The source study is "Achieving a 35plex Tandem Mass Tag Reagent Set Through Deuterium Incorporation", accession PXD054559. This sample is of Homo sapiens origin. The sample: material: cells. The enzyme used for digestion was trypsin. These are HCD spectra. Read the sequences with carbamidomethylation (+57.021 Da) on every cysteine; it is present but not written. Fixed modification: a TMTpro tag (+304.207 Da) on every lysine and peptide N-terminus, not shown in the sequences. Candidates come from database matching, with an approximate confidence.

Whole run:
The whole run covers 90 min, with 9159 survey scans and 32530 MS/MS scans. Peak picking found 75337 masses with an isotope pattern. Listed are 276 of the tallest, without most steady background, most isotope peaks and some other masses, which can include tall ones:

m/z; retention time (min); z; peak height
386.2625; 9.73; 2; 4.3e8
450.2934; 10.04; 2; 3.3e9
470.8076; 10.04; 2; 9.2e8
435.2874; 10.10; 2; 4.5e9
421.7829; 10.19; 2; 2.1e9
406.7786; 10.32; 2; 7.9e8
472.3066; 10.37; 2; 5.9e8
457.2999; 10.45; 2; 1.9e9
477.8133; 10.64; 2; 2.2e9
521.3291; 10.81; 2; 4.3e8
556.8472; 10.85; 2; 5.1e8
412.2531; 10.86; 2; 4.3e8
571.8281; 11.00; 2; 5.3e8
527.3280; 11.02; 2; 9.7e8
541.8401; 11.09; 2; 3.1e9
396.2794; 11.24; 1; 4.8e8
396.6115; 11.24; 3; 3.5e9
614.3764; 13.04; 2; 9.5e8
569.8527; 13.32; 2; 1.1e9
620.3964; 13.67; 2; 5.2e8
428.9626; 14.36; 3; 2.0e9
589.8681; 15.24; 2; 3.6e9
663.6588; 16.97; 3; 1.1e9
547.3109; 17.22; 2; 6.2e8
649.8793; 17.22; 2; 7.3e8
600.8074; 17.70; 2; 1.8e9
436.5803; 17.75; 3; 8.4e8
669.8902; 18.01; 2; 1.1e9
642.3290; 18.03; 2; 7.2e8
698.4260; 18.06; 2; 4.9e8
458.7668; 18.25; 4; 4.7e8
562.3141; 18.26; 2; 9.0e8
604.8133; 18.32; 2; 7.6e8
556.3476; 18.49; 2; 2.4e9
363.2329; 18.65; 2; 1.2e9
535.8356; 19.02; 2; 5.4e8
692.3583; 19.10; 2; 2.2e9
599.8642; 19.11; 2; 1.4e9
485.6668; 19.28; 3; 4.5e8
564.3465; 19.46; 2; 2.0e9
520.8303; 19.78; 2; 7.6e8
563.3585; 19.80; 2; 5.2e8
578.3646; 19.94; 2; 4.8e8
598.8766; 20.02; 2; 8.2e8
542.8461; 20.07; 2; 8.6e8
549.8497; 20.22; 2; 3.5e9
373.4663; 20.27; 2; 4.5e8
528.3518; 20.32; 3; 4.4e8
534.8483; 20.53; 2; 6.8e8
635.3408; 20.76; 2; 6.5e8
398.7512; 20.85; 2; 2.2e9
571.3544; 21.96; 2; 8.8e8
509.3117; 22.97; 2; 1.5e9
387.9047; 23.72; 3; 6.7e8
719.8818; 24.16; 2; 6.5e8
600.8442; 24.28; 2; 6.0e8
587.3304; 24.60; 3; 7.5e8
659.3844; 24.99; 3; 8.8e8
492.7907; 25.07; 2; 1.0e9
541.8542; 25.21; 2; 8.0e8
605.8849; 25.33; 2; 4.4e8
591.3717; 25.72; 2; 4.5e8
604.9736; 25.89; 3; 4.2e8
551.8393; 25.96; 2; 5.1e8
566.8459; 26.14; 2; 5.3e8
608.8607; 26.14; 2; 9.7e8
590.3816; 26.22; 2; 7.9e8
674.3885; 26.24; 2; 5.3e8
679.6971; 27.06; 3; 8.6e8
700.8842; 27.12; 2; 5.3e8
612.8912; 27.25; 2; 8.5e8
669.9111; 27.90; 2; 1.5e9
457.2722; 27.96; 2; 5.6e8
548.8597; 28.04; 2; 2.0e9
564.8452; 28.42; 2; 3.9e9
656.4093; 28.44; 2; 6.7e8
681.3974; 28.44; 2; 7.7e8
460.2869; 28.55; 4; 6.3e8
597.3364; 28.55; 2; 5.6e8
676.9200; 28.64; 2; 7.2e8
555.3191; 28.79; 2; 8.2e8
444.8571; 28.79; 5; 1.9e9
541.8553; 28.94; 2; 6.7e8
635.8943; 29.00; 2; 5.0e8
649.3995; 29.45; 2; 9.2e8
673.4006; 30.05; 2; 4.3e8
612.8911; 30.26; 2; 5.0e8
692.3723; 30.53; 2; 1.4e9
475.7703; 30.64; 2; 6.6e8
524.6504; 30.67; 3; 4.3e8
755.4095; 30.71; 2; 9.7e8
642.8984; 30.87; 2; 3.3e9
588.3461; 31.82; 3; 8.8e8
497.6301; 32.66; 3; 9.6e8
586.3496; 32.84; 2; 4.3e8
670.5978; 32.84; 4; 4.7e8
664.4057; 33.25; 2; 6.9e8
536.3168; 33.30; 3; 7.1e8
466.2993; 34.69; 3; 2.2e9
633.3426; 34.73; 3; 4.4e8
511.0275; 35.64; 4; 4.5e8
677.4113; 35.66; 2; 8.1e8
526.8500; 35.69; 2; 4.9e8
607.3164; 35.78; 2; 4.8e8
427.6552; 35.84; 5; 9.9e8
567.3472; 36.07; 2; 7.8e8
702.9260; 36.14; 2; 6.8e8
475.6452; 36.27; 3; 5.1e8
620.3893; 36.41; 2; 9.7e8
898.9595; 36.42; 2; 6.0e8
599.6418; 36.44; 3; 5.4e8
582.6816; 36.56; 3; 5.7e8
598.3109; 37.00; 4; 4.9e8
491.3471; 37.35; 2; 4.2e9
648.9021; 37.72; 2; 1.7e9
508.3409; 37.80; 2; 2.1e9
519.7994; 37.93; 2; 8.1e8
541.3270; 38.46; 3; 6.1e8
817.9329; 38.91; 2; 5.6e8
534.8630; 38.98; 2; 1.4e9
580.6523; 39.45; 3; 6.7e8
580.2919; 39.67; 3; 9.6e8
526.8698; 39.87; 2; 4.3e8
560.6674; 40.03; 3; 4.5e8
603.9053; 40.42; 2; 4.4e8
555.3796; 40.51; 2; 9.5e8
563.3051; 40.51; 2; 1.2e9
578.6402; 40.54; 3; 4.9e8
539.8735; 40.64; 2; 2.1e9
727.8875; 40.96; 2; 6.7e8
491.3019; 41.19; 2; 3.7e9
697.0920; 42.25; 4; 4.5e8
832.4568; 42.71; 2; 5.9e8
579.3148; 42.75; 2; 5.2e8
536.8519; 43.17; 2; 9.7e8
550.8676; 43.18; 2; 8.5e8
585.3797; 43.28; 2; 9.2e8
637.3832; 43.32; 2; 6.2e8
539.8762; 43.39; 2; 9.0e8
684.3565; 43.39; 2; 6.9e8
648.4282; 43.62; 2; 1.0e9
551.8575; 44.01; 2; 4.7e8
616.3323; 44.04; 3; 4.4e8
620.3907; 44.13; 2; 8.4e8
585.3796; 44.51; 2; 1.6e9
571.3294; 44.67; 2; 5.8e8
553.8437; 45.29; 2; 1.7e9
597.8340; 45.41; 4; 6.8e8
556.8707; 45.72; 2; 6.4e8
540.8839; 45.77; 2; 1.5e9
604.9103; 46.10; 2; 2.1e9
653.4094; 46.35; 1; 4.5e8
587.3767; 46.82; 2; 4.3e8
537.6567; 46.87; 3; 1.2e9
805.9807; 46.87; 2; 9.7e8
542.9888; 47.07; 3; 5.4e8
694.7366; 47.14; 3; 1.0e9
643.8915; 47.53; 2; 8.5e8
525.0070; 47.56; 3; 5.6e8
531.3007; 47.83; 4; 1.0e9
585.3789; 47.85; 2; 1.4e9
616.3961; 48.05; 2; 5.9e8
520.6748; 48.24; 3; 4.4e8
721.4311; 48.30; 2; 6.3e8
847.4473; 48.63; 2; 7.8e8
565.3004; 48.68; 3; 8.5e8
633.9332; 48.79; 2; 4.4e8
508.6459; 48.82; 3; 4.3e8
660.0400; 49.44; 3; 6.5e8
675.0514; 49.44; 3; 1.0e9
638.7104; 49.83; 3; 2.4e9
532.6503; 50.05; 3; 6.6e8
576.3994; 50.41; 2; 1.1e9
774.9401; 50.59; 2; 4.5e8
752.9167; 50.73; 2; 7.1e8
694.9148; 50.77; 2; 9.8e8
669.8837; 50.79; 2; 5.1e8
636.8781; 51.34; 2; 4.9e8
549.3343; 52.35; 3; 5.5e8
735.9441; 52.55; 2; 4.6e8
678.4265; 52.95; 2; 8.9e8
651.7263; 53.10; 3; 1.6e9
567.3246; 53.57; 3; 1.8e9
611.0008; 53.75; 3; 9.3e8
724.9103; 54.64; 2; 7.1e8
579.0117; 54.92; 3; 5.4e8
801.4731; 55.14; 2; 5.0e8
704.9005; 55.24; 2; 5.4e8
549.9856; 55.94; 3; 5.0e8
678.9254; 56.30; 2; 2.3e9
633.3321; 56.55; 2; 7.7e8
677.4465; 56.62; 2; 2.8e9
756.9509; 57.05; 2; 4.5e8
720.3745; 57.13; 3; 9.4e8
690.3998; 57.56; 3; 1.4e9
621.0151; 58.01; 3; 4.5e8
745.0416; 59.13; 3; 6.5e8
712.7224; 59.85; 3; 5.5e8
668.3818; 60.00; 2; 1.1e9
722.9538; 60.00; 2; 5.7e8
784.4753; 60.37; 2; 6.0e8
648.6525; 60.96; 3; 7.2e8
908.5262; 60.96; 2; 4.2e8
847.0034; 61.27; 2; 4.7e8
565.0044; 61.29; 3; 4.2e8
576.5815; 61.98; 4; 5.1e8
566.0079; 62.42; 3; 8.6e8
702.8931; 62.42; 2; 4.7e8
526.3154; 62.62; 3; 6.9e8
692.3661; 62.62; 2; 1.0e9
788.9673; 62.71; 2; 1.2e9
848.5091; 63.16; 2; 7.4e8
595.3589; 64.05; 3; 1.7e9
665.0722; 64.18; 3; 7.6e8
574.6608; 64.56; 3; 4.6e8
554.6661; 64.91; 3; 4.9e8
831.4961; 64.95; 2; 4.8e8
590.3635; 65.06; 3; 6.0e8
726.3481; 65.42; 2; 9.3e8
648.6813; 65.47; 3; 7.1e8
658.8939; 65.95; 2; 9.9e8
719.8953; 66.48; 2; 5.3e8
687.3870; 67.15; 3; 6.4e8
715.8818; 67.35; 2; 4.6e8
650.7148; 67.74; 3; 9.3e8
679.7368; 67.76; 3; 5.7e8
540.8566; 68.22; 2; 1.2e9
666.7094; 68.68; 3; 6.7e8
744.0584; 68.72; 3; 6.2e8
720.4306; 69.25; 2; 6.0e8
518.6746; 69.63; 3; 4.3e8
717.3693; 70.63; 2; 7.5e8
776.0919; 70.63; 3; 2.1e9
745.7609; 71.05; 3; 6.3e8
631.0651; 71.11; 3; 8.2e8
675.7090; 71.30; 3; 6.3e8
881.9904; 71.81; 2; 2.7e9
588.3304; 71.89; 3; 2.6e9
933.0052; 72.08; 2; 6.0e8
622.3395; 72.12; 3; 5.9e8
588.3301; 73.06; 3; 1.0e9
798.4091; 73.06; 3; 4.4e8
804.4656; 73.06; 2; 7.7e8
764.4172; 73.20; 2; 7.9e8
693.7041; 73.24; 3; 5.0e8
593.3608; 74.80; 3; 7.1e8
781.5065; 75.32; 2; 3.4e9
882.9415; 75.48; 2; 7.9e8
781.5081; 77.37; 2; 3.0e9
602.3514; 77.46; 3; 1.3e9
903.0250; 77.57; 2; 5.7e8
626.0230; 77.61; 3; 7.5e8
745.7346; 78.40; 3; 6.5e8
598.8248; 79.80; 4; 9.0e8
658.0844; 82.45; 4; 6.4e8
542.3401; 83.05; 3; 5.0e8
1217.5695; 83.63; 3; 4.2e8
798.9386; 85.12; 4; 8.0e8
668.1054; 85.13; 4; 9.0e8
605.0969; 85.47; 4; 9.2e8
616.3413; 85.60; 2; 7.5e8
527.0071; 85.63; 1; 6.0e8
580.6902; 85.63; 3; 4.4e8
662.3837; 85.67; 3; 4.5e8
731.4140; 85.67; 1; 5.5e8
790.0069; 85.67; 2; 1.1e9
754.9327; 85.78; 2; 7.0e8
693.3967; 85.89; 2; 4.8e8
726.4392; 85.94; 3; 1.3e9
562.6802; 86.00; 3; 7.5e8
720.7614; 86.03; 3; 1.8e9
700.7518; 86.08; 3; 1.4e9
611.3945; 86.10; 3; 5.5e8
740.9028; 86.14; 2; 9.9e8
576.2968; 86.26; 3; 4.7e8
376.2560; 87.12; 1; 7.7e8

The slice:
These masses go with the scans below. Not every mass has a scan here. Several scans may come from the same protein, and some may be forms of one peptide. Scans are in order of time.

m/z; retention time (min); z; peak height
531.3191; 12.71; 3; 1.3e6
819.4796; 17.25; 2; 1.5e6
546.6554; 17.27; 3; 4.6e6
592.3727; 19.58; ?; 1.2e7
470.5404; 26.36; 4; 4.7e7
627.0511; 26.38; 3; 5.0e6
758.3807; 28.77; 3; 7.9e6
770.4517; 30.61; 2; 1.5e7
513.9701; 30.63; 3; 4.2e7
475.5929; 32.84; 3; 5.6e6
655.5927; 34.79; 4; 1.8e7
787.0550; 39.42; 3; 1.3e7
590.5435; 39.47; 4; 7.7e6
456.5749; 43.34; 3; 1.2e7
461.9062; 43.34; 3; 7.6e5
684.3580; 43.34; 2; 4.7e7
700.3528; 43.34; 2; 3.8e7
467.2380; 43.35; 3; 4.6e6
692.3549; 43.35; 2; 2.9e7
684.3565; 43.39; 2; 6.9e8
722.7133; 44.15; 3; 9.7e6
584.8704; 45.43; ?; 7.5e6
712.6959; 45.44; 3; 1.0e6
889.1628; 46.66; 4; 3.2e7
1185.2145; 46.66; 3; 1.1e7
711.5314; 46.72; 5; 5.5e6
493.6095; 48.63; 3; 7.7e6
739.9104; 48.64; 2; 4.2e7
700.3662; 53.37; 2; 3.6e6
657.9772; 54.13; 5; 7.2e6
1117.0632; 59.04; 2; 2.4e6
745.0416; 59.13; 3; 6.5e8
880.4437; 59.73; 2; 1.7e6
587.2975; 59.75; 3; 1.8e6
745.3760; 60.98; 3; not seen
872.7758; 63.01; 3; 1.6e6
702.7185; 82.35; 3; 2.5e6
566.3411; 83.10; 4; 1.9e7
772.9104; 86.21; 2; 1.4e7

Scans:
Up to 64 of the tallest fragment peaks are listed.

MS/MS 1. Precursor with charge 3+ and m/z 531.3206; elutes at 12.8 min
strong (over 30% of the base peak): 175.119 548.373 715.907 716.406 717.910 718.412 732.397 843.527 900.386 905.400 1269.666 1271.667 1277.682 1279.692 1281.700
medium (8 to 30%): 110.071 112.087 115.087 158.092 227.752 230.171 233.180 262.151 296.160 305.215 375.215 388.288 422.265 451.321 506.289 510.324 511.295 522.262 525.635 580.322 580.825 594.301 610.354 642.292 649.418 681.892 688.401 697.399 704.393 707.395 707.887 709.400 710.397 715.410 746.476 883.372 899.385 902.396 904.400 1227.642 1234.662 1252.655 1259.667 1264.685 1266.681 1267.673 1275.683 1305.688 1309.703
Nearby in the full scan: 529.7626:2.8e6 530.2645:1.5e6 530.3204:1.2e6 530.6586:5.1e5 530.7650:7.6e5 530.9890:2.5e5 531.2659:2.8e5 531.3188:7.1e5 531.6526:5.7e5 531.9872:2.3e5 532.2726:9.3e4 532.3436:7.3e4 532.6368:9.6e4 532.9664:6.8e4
Leading candidate: GSGSRPPTPK, probability 99%
Fragment annotation: 548.373 y2+, 843.527 y5+, 732.397 b5-NH3+, 305.215 whole tag, 451.321 y1+, 112.087 R-NH3 immonium, 422.265 y5++, 506.289 b3+, 375.215 b5++, 649.418 y3+, 746.476 y4+

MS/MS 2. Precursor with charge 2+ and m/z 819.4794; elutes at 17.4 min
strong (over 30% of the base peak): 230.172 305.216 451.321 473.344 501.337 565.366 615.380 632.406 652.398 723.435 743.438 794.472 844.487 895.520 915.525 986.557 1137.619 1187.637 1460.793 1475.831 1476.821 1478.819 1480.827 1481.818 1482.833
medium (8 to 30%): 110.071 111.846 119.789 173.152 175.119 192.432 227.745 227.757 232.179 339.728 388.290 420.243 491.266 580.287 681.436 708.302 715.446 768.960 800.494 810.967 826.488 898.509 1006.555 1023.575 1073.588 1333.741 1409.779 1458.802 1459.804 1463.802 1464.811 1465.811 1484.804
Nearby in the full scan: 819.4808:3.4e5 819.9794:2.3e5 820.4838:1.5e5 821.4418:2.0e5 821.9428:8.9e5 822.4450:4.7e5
Leading candidate: PVNQTAASNK, probability 99%
Fragment annotation: 305.216 whole tag, 652.398 y3+, 794.472 y5+, 844.487 b5+, 501.337 b2+, 451.321 y1+, 895.520 y6+, 615.380 b3+, 473.344 a2+, 723.435 y4+, 743.438 b4+, 986.557 b7+, 915.525 b6+, 565.366 y2+, 1137.619 y8+, 1187.637 b9+, 810.967 precursor-NH3++, 715.446 a4+, 1023.575 y7+, 1073.588 b8+, 1006.555 y7-NH3+

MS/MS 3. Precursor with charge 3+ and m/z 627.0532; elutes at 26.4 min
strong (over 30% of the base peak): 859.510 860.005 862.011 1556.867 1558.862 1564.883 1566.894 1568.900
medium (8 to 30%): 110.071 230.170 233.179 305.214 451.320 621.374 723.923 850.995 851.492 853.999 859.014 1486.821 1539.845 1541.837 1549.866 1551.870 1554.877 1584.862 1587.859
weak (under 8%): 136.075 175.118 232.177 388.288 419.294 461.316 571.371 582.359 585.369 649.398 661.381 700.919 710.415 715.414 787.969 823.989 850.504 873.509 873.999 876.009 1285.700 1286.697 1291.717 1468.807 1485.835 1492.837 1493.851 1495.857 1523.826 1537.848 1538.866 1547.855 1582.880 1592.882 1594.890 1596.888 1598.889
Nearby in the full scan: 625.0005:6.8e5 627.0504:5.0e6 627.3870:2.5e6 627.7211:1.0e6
Leading candidate: RKFEQMK, probability 90%
Fragment annotation: 451.320 y1+, 305.214 whole tag, 621.374 precursor-NH3+++, 461.316 b1+, 585.369 b4++, 710.415 y3+, 649.398 b5++, 582.359 y2+, 700.919 y6-H2O++

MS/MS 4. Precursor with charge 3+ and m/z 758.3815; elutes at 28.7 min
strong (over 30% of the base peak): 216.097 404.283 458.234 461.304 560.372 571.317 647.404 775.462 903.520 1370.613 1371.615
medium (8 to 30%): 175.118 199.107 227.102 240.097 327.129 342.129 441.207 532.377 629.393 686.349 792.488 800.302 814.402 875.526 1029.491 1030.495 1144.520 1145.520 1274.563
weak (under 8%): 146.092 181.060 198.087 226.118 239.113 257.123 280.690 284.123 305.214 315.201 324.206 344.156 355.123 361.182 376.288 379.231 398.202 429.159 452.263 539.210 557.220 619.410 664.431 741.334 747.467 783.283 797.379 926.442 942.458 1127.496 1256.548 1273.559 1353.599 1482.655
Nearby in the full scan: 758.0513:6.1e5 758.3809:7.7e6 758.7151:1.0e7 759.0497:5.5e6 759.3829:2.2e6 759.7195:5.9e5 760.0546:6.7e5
Leading candidate: VGVSQQPEDSQQDLPGER, probability 99%
Fragment annotation: 458.234 y4+, 560.372 b3+, 461.304 b2+, 571.317 y5+, 903.520 b6+, 647.404 b4+, 1370.613 y12+, 775.462 b5+, 404.283 b1+, 216.097 int(SQ), 175.118 y1+, 1030.495 y9+ 13C, 532.377 a3+, 342.129 int(PED), 1029.491 y9+, 629.393 b4-H2O+, 441.207 y4-NH3+, 227.102 int(PE), 814.402 y7+, 199.107 int(PE-CO), 686.349 y6+, 1144.520 y10+, 1274.563 y11+ 13C, 875.526 a6+, 198.087 int(SQ-H2O), 942.458 y8+, 1273.559 y11+, 747.467 a5+, 429.159 int(PEDS), 361.182 y3+, 376.288 a1+, 344.156 y3-NH3+, 1353.599 y12-NH3+, 557.220 int(PEDSQ), 741.334 y13-NH3++, 284.123 int(PGE), 305.214 whole tag, 797.379 y7-NH3+, 257.123 int(QQ), 226.118 int(QP), 1256.548 y11-NH3+, 619.410 a4+, 1127.496 y10-NH3+

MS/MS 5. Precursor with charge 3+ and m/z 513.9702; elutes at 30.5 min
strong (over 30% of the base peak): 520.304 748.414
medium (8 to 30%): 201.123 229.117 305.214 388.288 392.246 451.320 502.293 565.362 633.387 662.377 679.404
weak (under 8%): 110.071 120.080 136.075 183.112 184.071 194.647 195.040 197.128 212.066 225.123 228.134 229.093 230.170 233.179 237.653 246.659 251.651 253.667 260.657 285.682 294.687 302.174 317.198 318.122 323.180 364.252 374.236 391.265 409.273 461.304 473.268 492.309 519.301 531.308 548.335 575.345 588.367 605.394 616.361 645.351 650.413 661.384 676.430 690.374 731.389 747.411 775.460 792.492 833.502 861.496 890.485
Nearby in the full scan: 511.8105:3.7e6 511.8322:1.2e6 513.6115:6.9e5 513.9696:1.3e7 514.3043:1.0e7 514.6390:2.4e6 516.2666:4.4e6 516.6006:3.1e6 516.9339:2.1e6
Leading candidate: SQLDINNK, probability 99%
Fragment annotation: 748.414 b4+, 520.304 b2+, 451.320 y1+, 565.362 y2+, 305.214 whole tag, 679.404 y3+, 392.246 b1+, 662.377 y3-NH3+, 201.123 int(LD-CO), 633.387 b3+, 229.117 int(LD), 502.293 b2-H2O+, 492.309 a2+, 616.361 b3-NH3+, 548.335 y2-NH3+, 605.394 a3+, 861.496 b5+, 731.389 b4-NH3+, 228.134 int(IN), 775.460 y4-NH3+, 364.252 a1+, 229.093 int(NN), 890.485 y5-NH3+, 792.492 y4+, 833.502 a5+

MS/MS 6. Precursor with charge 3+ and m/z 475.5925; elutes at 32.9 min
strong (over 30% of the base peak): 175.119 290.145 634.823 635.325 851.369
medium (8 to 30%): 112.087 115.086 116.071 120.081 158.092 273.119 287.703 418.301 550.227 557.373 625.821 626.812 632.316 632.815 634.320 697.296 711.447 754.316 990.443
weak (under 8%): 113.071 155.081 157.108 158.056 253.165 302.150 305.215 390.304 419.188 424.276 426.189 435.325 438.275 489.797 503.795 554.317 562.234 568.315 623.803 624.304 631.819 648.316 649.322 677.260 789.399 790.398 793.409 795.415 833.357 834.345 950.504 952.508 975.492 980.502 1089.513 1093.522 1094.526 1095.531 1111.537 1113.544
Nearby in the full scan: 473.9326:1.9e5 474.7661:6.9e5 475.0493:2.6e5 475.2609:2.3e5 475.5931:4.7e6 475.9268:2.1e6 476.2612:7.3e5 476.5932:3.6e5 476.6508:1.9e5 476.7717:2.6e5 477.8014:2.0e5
Leading candidate: LRPGFMEDR, probability 99%
Fragment annotation: 175.119 y1+, 851.369 y7+, 290.145 y2+, 112.087 R-NH3 immonium, 754.316 y6+, 120.081 F immonium, 557.373 b2-NH3+, 158.092 y1-NH3+, 418.301 b1+, 550.227 y4+, 711.447 b4-NH3+, 697.296 y5+, 273.119 y2-NH3+, 990.443 y8-NH3+, 287.703 b2++, 155.081 int(PG), 302.150 int(PGF), 305.215 whole tag, 426.189 y7++, 568.315 b7++, 834.345 y7-NH3+, 419.188 y3+, 677.260 int(PGFMED), 833.357 y7-H2O+, 503.795 b6++, 390.304 a1+, 438.275 b5++, 157.108 y1-H2O+, 562.234 int(PGFME)

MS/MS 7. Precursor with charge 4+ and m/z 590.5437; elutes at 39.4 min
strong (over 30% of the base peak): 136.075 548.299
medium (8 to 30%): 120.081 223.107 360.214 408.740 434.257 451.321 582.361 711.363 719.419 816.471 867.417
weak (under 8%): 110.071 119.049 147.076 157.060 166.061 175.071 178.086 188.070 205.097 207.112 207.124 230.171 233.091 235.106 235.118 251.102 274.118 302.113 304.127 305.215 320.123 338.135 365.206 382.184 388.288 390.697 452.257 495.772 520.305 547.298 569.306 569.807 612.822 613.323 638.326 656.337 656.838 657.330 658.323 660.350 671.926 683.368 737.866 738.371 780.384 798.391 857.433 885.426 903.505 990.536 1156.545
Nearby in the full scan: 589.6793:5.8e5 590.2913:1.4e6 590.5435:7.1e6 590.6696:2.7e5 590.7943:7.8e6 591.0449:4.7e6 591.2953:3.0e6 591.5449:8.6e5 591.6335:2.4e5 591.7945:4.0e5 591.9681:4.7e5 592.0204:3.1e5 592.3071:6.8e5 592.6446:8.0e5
Leading candidate: ENYSSYSSFSSPHMK, probability 99%
Fragment annotation: 136.075 Y immonium, 548.299 b2+, 582.361 y2+, 451.321 y1+, 816.471 y4+, 711.363 b3+, 408.740 y4++, 434.257 b1+, 360.214 y3++, 223.107 int(YS-CO), 120.081 F immonium, 867.417 b5-H2O+, 719.419 y3+, 235.118 int(PH), 656.838 y9++ 13C, 683.368 a3+, 110.071 H immonium, 656.337 y9++, 520.305 a2+, 885.426 b5+, 798.391 b4+, 780.384 b4-H2O+, 305.215 whole tag, 613.323 y8++ 13C, 251.102 int(YS), 612.822 y8++, 207.112 int(SF-CO), 495.772 y6++, 233.091 int(YS-H2O), 320.123 int(YSS-H2O), 207.124 int(PH-CO), 157.060 int(SS-H2O), 569.807 y7++ 13C, 990.536 y6+, 147.076 int(SS-CO), 175.071 int(SS), 569.306 y7++, 452.257 y5++, 235.106 int(SF), 903.505 y5+, 738.371 y10++ 13C, 857.433 a5+, 737.866 y10++, 338.135 int(YSS)

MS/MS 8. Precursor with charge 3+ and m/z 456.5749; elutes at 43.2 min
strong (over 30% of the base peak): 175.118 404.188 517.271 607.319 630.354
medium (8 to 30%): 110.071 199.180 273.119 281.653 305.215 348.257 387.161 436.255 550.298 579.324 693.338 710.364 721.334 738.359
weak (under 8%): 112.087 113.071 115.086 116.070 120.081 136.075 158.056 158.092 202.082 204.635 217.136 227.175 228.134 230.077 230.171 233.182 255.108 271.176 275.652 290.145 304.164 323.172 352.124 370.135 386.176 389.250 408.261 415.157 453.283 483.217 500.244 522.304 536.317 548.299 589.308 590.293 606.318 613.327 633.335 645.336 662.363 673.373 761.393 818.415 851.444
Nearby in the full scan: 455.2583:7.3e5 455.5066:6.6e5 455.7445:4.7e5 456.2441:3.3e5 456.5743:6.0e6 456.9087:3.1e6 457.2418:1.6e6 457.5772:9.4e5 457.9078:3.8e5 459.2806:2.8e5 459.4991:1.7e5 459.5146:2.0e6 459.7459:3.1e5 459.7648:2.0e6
Leading candidate: MNGMLLNDR, probability 99%
Fragment annotation: 607.319 b3+, 517.271 y4+, 630.354 y5+, 175.118 y1+, 404.188 y3+, 436.255 b1+, 738.359 b4+, 550.298 b2+, 710.364 a4+, 387.161 y3-NH3+, 199.180 int(LL-CO), 579.324 a3+, 305.215 whole tag, 273.119 y2-NH3+, 721.334 b4-NH3+, 158.092 y1-NH3+, 500.244 y4-NH3+, 408.261 a1+, 290.145 y2+, 761.393 y6+, 112.087 R-NH3 immonium, 227.175 int(LL), 230.077 int(ND), 589.308 b3-H2O+, 522.304 a2+, 818.415 y7+, 851.444 b5+, 228.134 int(LN), 613.327 y5-NH3+, 590.293 b3-NH3+, 202.082 int(ND-CO), 386.176 y3-H2O+

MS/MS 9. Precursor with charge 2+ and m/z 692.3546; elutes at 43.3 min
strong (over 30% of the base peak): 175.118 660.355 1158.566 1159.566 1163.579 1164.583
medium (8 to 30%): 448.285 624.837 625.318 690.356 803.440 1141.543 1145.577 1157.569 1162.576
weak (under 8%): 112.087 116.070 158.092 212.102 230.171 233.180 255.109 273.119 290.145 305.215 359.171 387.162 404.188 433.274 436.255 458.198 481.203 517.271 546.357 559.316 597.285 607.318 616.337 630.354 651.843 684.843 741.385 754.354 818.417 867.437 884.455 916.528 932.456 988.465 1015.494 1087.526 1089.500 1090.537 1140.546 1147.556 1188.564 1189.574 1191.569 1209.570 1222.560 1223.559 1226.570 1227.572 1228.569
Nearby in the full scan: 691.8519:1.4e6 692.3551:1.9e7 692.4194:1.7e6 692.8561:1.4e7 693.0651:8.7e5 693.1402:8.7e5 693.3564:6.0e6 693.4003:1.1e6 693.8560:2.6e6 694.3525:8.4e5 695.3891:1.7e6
Relative to scan 8, this peptide measures about 15.99 Da heavier. Recurring here: that scan's y1+, y2+, y3+, y4+, y5+ and y7+. Shifted by that mass: scan 8's b4+ to 754.354, b5+ to 867.437.
Leading candidate: M(ox)NGMLLNDR, probability 85%; else MNGM(ox)LLNDR, probability 10%
Fragment annotation (first sequence): 660.355 precursor-CH4SO++, 175.118 y1+, 690.356 b4-CH4SO+, 803.440 b5-CH4SO+, 932.456 y8+, 754.354 b4+, 867.437 b5+, 387.162 y3-NH3+, 630.354 y5+, 305.215 whole tag, 158.092 y1-NH3+, 517.271 y4+, 818.417 y7+, 112.087 R-NH3 immonium, 273.119 y2-NH3+, 559.316 b3-CH4SO+, 290.145 y2+, 1191.569 b8-H2O+, 916.528 b6-CH4SO+, 404.188 y3+

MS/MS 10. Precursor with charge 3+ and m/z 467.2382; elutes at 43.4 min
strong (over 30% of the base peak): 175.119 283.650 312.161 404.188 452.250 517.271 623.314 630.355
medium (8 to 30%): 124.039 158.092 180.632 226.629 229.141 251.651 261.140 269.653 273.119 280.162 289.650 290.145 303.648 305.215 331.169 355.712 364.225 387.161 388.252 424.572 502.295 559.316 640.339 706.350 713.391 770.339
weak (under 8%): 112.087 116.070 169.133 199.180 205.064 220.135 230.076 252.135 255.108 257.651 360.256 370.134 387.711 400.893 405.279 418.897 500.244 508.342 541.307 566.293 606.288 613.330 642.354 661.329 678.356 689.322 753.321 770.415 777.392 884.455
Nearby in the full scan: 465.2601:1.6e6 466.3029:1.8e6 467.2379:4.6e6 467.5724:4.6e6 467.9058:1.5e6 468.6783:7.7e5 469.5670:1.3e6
Relative to scan 9, the neutral mass is about 16.00 Da heavier. Recurring here: that scan's y1+, y2+, y3+, y4+ and y5+.
Leading candidate: M(ox)NGM(ox)LLNDR, probability 99%
Fragment annotation: 517.271 y4+, 630.355 y5+, 175.119 y1+, 404.188 y3+, 452.250 b1+, 623.314 b3+, 305.215 whole tag, 559.316 b3-CH4SO+, 387.161 y3-NH3+, 713.391 y6-CH4SO+, 273.119 y2-NH3+, 158.092 y1-NH3+, 290.145 y2+, 502.295 b2-CH4SO+, 706.350 b4-CH4SO+, 606.288 b3-NH3+, 500.244 y4-NH3+, 753.321 b4-NH3+, 566.293 b2+, 112.087 R-NH3 immonium, 230.076 int(ND), 205.064 int(GM(ox)), 613.330 y5-NH3+, 884.455 y8-CH4SO+, 770.415 y7-CH4SO+, 777.392 y6+

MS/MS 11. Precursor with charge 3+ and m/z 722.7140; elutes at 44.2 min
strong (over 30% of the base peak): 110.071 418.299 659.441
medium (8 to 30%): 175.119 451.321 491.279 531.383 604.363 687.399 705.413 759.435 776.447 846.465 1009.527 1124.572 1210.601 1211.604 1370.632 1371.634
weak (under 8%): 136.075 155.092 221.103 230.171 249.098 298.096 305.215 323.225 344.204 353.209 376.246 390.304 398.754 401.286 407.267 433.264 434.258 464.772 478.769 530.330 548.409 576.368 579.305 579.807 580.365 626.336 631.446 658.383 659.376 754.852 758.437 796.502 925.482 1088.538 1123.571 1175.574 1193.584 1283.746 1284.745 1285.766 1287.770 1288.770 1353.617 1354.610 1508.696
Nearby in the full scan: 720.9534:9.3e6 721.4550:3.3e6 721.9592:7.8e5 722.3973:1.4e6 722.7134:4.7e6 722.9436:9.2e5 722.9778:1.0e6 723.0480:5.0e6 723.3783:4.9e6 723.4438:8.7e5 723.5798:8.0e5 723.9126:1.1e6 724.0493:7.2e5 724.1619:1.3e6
Leading candidate: IIQHCSNYSTQELLR, probability 99%
Fragment annotation: 110.071 H immonium, 659.441 b3+, 418.299 b1+, 531.383 b2+, 1211.604 y10+ 13C, 1371.634 y11+ 13C, 175.119 y1+, 1210.601 y10+, 846.465 y7+, 1370.632 y11+, 1009.527 y8+, 759.435 y6+, 1123.571 y9+, 398.754 b4++, 390.304 a1+, 305.215 whole tag, 631.446 a3+, 401.286 y3+, 579.807 b7++ 13C, 796.502 b4+, 478.769 b5++, 136.075 Y immonium, 1193.584 y10-NH3+, 298.096 int(HC), 1354.610 y11-NH3+ 13C, 1353.617 y11-NH3+, 579.305 b7++, 530.330 y4+, 658.383 y5+

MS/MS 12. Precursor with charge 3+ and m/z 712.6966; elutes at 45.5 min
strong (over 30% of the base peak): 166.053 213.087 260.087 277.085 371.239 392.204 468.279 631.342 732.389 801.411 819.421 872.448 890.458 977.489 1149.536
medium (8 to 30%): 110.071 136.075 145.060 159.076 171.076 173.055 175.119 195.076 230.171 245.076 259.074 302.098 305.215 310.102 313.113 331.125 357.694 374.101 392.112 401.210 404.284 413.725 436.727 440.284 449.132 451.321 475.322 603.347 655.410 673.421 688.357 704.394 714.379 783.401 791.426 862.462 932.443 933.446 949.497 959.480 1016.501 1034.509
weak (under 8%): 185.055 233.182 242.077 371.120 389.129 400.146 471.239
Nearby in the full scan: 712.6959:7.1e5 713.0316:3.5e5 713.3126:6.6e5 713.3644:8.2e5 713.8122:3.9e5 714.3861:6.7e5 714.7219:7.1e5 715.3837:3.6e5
Leading candidate: VAPTVETSDPYADDPVR, probability 90%
Fragment annotation: 371.239 y3+, 136.075 Y immonium, 933.446 y8+ 13C, 932.443 y8+, 475.322 b2+, 673.421 b4+, 305.215 whole tag, 175.119 y1+, 655.410 b4-H2O+, 404.284 b1+

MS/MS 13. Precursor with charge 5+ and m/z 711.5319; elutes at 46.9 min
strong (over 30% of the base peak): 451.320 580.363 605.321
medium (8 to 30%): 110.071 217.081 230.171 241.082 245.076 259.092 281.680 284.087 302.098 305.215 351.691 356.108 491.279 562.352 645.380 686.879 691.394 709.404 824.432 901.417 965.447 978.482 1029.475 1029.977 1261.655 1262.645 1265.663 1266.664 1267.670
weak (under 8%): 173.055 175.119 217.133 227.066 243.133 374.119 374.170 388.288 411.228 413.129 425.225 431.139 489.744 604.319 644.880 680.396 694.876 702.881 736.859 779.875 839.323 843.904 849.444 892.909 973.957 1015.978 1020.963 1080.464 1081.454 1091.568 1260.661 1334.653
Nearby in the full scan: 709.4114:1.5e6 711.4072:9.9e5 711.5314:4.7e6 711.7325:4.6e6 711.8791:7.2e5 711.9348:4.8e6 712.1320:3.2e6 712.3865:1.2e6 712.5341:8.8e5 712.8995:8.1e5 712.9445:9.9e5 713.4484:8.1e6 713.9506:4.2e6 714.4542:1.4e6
Leading candidate: GENPFEIQDHSQDQQIEGDEEDEEK, probability 99%
Fragment annotation: 451.320 y1+, 605.321 b3+, 580.363 y2+, 1029.977 b15++ 13C, 901.417 b13++, 245.076 int(DE), 965.447 b14++, 1029.475 b15++, 978.482 b6+, 241.082 int(EE-H2O), 824.432 y4+, 709.404 y3+, 281.680 y2-H2O++, 110.071 H immonium, 491.279 b2+, 305.215 whole tag, 562.352 y2-H2O+, 356.108 int(DEE-H2O), 284.087 int(EGD-H2O), 217.081 int(DE-CO), 302.098 int(EGD), 259.092 int(EE), 691.394 y3-H2O+, 173.055 int(GD), 374.119 int(DEE), 843.904 b12++, 849.444 b5+, 1091.568 b7+, 227.066 int(DE-H2O), 1020.963 b15-NH3++, 1334.653 b9+, 892.909 b13-NH3++, 374.170 int(PFE), 779.875 b11++, 431.139 int(EGDE), 243.133 int(EI)

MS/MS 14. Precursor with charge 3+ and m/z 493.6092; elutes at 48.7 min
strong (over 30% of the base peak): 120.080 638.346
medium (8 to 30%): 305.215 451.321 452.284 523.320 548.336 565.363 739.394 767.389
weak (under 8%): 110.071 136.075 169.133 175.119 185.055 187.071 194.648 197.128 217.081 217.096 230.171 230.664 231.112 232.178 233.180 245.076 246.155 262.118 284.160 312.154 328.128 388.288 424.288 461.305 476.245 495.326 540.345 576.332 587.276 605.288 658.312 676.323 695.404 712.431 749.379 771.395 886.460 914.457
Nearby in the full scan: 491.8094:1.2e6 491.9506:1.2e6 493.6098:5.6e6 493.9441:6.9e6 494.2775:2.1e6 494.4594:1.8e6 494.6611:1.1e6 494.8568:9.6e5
Leading candidate: FADEFNK, probability 98%
Fragment annotation: 120.080 F immonium, 638.346 b3+, 767.389 b4+, 565.363 y2+, 451.321 y1+, 452.284 b1+, 305.215 whole tag, 523.320 b2+, 739.394 a4+, 548.336 y2-NH3+, 424.288 a1+, 245.076 int(DE), 712.431 y3+, 495.326 a2+, 187.071 int(AD), 217.081 int(DE-CO), 262.118 int(FN), 695.404 y3-NH3+, 749.379 b4-H2O+, 886.460 a5+, 914.457 b5+

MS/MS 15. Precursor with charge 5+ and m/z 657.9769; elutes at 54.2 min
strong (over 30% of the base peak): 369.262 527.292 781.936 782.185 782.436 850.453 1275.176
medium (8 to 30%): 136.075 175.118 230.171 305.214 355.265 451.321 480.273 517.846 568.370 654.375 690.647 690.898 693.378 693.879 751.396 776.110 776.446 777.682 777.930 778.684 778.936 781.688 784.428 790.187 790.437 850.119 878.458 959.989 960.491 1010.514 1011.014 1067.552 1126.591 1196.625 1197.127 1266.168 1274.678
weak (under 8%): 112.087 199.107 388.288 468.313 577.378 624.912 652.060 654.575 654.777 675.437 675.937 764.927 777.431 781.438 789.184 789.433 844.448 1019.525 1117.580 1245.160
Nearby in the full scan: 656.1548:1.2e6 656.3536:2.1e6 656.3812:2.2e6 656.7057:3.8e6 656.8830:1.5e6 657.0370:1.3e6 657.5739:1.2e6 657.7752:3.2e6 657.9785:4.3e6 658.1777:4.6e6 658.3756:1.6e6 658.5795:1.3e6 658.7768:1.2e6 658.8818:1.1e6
Leading candidate: KPTVTLTYGSSRPSIEIYRPPASR with an M+1 precursor, probability 25%; else KPTVTLTYGSSR(cit)PSIEIYRPPASR, probability 10%
Fragment annotation (first sequence): 850.453 y23+++ 13C, 527.292 y5+, 369.262 b1++, 1275.176 y23++ 13C, 850.119 y23+++, 693.879 y12++ 13C, 480.273 y8++, 175.118 y1+, 136.075 Y immonium, 776.446 b16+++ 13C, 1011.014 y18-NH3++ 13C, 693.378 y12++, 1274.678 y23++, 878.458 y16-NH3++, 568.370 b5++, 960.491 y17-NH3++ 13C, 1266.168 y23-NH3++, 1010.514 y18-NH3++, 517.846 b4++, 959.989 y17-NH3++, 776.110 b16+++, 654.375 precursor-NH3^5, 305.214 whole tag, 468.313 b3++, 1117.580 y20-NH3++, 624.912 b6++, 654.777 precursor-NH3^5 13C2, 654.575 precursor-NH3^5 13C, 675.937 b7++ 13C, 112.087 R-NH3 immonium, 675.437 b7++

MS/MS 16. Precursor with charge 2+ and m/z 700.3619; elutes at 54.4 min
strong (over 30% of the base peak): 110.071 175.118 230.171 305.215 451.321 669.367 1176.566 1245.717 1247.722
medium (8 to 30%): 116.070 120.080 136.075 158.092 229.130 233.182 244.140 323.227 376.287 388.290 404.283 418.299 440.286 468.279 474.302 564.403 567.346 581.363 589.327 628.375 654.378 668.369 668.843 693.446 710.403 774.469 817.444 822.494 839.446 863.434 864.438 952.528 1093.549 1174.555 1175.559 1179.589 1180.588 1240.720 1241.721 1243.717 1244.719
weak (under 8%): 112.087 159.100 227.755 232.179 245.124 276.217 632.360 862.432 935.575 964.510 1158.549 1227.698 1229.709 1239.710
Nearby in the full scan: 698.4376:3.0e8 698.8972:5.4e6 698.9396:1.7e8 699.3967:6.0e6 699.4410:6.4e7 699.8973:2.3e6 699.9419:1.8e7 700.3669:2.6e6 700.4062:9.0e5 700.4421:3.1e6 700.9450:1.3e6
Leading candidate: no peptide assigned

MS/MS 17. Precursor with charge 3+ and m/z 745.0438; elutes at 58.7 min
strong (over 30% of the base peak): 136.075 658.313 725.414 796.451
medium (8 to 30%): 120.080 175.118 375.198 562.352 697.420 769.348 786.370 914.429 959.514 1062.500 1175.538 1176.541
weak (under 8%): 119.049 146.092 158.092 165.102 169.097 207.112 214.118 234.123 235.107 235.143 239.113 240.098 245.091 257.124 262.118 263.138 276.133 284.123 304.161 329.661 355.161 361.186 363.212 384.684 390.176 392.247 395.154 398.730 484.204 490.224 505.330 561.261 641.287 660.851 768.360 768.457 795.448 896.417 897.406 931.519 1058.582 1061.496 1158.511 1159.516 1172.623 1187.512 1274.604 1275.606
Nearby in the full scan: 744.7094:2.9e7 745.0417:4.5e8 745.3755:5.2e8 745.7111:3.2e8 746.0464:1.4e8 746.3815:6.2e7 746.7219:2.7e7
Leading candidate: SLGYAYVNFQQPADAER, probability 99%
Fragment annotation: 136.075 Y immonium, 796.451 b5+, 658.313 y6+, 725.414 b4+, 562.352 b3+, 375.198 y3+, 959.514 b6+, 120.080 F immonium, 175.118 y1+, 1176.541 y10+ 13C, 1175.538 y10+, 914.429 y8+, 786.370 y7+, 769.348 y7-NH3+, 697.420 a4+, 1062.500 y9+ 13C, 1061.496 y9+, 897.406 y8-NH3+, 931.519 a6+, 392.247 b1+, 234.123 int(NF-CO), 505.330 b2+, 284.123 int(PAD), 641.287 y6-NH3+, 1058.582 b7+, 235.143 int(YV-CO), 490.224 y4+, 214.118 int(VN), 768.457 a5+, 276.133 int(FQ), 561.261 y5+, 768.360 y7-H2O+, 262.118 int(NF), 1159.516 y10-NH3+ 13C, 1172.623 b8+, 329.661 y6++, 1275.606 y11+ 13C, 1158.511 y10-NH3+, 355.161 int(PADA), 1274.604 y11+, 257.124 int(QQ), 390.176 int(NFQ), 263.138 int(YV), 896.417 y8-H2O+, 484.204 int(PADAE), 158.092 y1-NH3+, 207.112 int(YA-CO), 384.684 y7-H2O++, 169.097 int(PA), 361.186 int(VNF), 304.161 y2+, 235.107 int(YA)

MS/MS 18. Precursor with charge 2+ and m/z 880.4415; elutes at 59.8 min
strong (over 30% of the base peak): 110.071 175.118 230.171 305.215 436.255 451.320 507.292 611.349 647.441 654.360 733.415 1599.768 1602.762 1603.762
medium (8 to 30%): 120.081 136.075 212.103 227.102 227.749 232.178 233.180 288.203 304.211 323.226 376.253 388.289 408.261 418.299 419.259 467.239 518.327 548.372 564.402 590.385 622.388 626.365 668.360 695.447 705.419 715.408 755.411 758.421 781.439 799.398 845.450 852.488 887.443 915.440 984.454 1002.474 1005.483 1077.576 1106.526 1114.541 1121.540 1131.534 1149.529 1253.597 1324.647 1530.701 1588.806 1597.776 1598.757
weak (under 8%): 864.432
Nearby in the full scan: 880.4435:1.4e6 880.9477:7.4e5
Leading candidate: MAFTCSFCK, probability 99%
Fragment annotation: 451.320 y1+, 305.215 whole tag, 436.255 b1+, 507.292 b2+, 611.349 y2+, 654.360 b3+, 408.261 a1+, 1324.647 y8+, 1005.483 y5+, 758.421 y3+, 845.450 y4+, 120.081 F immonium, 626.365 a3+, 915.440 b5+, 755.411 b4+, 1002.474 b6+, 1253.597 y7+, 1121.540 a7+, 984.454 b6-H2O+, 1149.529 b7+, 887.443 a5+, 1106.526 y6+, 1131.534 b7-H2O+
Probable co-eluting peptide: AYEMLSDPVK, 2+, precursor 880.99. Ions: 647.441 y3+, 668.360 b3+, 799.398 b4+, 1114.541 b7+

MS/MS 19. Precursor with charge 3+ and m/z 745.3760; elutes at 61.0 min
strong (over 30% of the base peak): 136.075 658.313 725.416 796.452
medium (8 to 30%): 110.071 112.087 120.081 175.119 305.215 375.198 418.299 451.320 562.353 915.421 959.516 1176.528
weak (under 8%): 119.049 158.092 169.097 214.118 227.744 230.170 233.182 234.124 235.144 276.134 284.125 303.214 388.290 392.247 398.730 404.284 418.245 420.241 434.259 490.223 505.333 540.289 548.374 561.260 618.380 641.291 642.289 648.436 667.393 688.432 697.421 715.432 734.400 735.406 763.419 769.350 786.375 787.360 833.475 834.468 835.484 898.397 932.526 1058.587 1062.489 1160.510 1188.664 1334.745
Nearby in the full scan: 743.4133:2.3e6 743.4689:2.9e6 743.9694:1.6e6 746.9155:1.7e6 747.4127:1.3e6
Against scan 17, the neutral mass is about 1.00 Da heavier. Recurring here: that scan's b5+, b6+, b7+, y1+, y3+, y4+, y5+ and y6+. Moved by the same mass: that scan's y7+ to 787.360, y8+ to 915.421, y9+ to 1062.489, y10+ to 1176.528.
Leading candidate: SLGYAYVNFQQ(deam)PADAER, probability 60%; else SLGYAYVNFQ(deam)QPADAER, probability 35%
Fragment annotation (first sequence): 136.075 Y immonium, 796.452 b5+, 658.313 y6+, 725.416 b4+, 175.119 y1+, 120.081 F immonium, 562.353 b3+, 375.198 y3+, 959.516 b6+, 305.215 whole tag, 1176.528 y10+, 915.421 y8+, 112.087 R-NH3 immonium, 697.421 a4+, 787.360 y7+, 1062.489 y9+, 898.397 y8-NH3+, 214.118 int(VN), 505.333 b2+, 392.247 b1+, 158.092 y1-NH3+, 169.097 int(PA), 1058.587 b7+, 490.223 y4+, 769.350 y7-H2O+, 276.134 int(FQ), 284.125 int(PAD), 641.291 y6-NH3+, 561.260 y5+

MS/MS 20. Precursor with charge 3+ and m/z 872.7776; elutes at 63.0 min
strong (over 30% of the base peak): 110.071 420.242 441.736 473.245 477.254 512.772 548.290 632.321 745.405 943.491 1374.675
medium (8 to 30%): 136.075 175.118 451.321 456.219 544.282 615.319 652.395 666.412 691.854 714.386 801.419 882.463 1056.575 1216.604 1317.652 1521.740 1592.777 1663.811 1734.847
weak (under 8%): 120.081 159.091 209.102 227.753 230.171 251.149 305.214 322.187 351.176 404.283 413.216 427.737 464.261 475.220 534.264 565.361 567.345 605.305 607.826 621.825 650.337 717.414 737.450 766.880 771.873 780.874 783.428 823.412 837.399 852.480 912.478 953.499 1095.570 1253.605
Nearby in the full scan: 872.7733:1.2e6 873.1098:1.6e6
Leading candidate: DPDIHAAAFGTCLAASVAAPGSGR, probability 99%
Fragment annotation: 110.071 H immonium, 745.405 b4+, 441.736 b5++, 632.321 b3+, 477.254 b6++, 512.772 b7++, 420.242 b1+, 548.290 b8++, 943.491 y11+, 473.245 y5+, 1374.675 y15+, 801.419 y9+, 1521.740 y16+, 615.319 y7+, 1056.575 y12+, 1592.777 y17+, 1216.604 y13+, 456.219 y5-NH3+, 714.386 y8+, 544.282 y6+, 1663.811 y18+, 175.118 y1+, 1317.652 y14+, 882.463 b5+, 691.854 b11-H2O++, 1734.847 y19+, 650.337 b10++, 209.102 int(HA), 120.081 F immonium, 780.874 b12++, 251.149 int(IH), 953.499 b6+, 305.214 whole tag, 621.825 b9++, 322.187 int(IHA), 823.412 y18-H2O++, 1095.570 b8+, 605.305 int(PDIHAA), 534.264 int(PDIHA), 771.873 b12-H2O++, 351.176 int(HAAA)

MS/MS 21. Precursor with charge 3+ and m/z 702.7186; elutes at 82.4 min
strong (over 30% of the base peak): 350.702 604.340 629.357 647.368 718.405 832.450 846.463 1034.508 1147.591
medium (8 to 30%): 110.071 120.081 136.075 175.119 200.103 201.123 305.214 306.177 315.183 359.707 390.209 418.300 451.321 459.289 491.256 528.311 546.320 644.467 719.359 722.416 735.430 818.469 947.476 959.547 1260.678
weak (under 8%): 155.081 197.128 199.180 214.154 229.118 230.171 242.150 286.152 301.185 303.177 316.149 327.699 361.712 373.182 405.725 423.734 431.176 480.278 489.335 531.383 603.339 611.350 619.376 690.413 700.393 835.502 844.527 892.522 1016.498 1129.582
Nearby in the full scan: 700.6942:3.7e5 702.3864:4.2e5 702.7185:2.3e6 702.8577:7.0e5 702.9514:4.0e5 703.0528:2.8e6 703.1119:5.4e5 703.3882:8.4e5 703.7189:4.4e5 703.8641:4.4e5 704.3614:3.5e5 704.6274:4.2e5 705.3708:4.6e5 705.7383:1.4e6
Leading candidate: PGSTAQILSDLDLTSQR, probability 99%
Fragment annotation: 846.463 b6+, 1034.508 y9+, 647.368 b4+, 604.340 y5+, 718.405 b5+, 1147.591 y10+, 629.357 b4-H2O+, 832.450 y7+, 175.119 y1+, 947.476 y8+, 491.256 y4+, 546.320 b3+, 959.547 b7+, 200.103 int(AQ), 390.209 y3+, 818.469 a6+, 459.289 b2+, 1260.678 y11+, 528.311 b3-H2O+, 305.214 whole tag, 201.123 int(LS), 214.154 int(QI-CO), 1129.582 y10-H2O+, 690.413 a5+, 1016.498 y9-H2O+, 700.393 b5-H2O+, 431.176 int(SDLD), 229.118 int(DL), 316.149 int(LSD), 373.182 y3-NH3+, 303.177 y2+, 242.150 int(QI), 286.152 y2-NH3+, 619.376 a4+

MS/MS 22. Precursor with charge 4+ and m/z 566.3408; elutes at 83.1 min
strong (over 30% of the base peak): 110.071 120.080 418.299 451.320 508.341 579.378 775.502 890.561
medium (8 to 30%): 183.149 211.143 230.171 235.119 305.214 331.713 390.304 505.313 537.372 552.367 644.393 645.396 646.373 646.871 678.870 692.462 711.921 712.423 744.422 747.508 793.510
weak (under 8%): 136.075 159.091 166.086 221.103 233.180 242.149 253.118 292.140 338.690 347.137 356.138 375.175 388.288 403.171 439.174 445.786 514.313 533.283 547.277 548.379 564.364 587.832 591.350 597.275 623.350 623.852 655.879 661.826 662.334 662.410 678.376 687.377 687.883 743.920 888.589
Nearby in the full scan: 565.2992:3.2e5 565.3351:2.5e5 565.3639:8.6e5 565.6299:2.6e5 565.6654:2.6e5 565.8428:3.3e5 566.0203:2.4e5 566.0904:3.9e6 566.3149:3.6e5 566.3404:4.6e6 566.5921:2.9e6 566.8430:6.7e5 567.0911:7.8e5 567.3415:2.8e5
Leading candidate: LFPLIQAM(ox)HPTLAGK with an M+1 precursor, probability 98%
Fragment annotation: 418.299 b1+, 120.080 F immonium, 890.561 y6+, 775.502 b4+, 508.341 y2+, 451.320 y1+, 110.071 H immonium, 579.378 y3+, 305.214 whole tag, 390.304 a1+, 692.462 y4+, 183.149 int(PL-CO), 747.508 a4+, 537.372 a2+, 793.510 y5+, 235.119 int(HP), 211.143 int(PL), 712.423 y11-CH4SO++ 13C, 678.870 y10-NH3++, 711.921 y11-CH4SO++, 505.313 y7-H2O++, 744.422 y11++ 13C, 591.350 y9-CH4SO++, 242.149 int(IQ), 514.313 y7++, 743.920 y11++, 445.786 y6++, 687.883 y10++ 13C, 678.376 y10-H2O++, 356.138 int(AM(ox)H), 888.589 b5+, 687.377 y10++, 623.852 y9++ 13C, 587.832 y8++, 623.350 y9++, 347.137 int(QAM(ox))

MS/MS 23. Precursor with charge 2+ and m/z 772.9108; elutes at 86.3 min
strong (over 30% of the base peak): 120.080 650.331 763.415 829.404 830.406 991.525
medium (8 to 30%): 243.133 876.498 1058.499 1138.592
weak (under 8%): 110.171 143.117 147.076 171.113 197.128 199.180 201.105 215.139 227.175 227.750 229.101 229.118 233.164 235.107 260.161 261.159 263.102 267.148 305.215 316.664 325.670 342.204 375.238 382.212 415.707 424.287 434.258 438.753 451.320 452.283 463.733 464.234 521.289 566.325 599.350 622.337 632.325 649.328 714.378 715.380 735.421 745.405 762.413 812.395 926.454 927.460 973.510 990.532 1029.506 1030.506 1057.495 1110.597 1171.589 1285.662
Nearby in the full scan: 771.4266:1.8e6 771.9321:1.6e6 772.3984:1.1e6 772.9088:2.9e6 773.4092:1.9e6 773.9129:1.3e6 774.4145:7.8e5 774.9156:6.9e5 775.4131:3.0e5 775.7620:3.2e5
Leading candidate: ESEIIDFFLGA, probability 99%
Fragment annotation: 120.080 F immonium, 991.525 b6+, 763.415 b4+, 650.331 b3+, 243.133 int(EI), 1138.592 b7+, 876.498 b5+, 229.118 int(ID), 233.164 int(FL-CO), 235.107 int(DF-CO), 434.258 b1+, 215.139 int(EI-CO), 171.113 int(LG), 735.421 a4+, 1110.597 a7+, 342.204 int(IID), 199.180 int(II-CO), 260.161 y3+, 521.289 b2+, 263.102 int(DF), 305.215 whole tag, 261.159 int(FL), 147.076 y2+, 227.175 int(II), 622.337 a3+, 745.405 b4-H2O+, 632.325 b3-H2O+, 973.510 b6-H2O+, 1285.662 b8+, 143.117 int(LG-CO)

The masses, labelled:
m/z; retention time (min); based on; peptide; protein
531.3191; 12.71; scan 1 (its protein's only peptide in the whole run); GSGSRPPTPK; VRK3 (rests on one peptide)
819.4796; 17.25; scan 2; PVNQTAASNK; ZC3H14
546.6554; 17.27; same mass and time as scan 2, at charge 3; PVNQTAASNK; ZC3H14
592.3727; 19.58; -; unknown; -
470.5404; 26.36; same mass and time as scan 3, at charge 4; RKFEQMK; PABPC1
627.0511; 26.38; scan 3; RKFEQMK; PABPC1
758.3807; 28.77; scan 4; VGVSQQPEDSQQDLPGER; PLXNB2
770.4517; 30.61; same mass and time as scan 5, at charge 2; SQLDINNK; DNM1L
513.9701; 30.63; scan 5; SQLDINNK; DNM1L
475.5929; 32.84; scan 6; LRPGFMEDR; ZNF326
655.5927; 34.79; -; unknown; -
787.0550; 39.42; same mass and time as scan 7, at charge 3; ENYSSYSSFSSPHMK; ZNF326
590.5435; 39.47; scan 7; ENYSSYSSFSSPHMK; ZNF326
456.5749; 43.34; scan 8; MNGMLLNDR; PABPC1 (or a close relative)
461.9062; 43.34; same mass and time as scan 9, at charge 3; M(ox)NGMLLNDR (site uncertain); PABPC1 (or a close relative)
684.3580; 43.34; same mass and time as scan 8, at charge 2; MNGMLLNDR; PABPC1 (or a close relative)
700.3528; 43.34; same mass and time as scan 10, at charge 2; M(ox)NGM(ox)LLNDR; PABPC1 (or a close relative)
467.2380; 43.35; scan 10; M(ox)NGM(ox)LLNDR; PABPC1 (or a close relative)
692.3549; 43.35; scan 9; M(ox)NGMLLNDR (site uncertain); PABPC1 (or a close relative)
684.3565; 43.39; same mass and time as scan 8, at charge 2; MNGMLLNDR; PABPC1 (or a close relative)
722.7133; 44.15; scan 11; IIQHCSNYSTQELLR; DNM1L
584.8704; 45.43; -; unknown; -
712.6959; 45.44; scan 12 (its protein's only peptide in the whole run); VAPTVETSDPYADDPVR; SUOX (rests on one peptide)
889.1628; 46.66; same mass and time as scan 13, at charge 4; GENPFEIQDHSQDQQIEGDEEDEEK; ZNF326
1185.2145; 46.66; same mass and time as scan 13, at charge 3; GENPFEIQDHSQDQQIEGDEEDEEK; ZNF326
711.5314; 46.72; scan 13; GENPFEIQDHSQDQQIEGDEEDEEK; ZNF326
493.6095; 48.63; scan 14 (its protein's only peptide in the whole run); FADEFNK; BPHL (rests on one peptide)
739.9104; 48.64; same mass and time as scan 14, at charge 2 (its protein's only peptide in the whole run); FADEFNK; BPHL (rests on one peptide)
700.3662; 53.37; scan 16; unknown; -
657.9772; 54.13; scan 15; KPTVTLTYGSSRPSIEIYRPPASR with an M+1 precursor (only a guess); ZC3H14, if the peptide is right
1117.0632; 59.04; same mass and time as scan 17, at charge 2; SLGYAYVNFQQPADAER; PABPC1 (or a close relative)
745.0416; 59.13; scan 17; SLGYAYVNFQQPADAER; PABPC1 (or a close relative)
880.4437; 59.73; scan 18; MAFTCSFCK; ZNF326
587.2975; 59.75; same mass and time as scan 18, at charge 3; MAFTCSFCK; ZNF326
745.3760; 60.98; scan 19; SLGYAYVNFQQ(deam)PADAER (site uncertain); PABPC1 (or a close relative)
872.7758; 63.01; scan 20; DPDIHAAAFGTCLAASVAAPGSGR; PLXNB2
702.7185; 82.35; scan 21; PGSTAQILSDLDLTSQR; PLXNB2
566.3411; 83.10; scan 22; LFPLIQAM(ox)HPTLAGK with an M+1 precursor; PABPC1 (or a close relative)
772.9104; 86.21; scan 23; ESEIIDFFLGA; RPS2

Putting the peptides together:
- Scans 3, 8, 9, 10, 17, 19 and 22: 4 peptides of Polyadenylate-binding protein 1 (PABPC1, P11940). These scans cover residues 51-67, 158-166, 278-284 and 566-580 of its 636 residues. 3 of the peptides could also come from a close relative.
- Scans 4, 20 and 21: 3 peptides of Plexin-B2 (PLXNB2, O15031). These scans cover residues 268-291, 1519-1535 and 1561-1578 of its 1838 residues.
- Scans 5 and 11: 2 peptides of Dynamin-1-like protein (DNM1L, O00429). These scans cover residues 248-255 and 442-456 of its 736 residues.
- Scans 6, 7, 13 and 18: 4 peptides of DBIRD complex subunit ZNF326 (ZNF326, Q5BKZ1). These scans cover residues 141-149, 152-166, 310-318 and 468-492 of its 582 residues.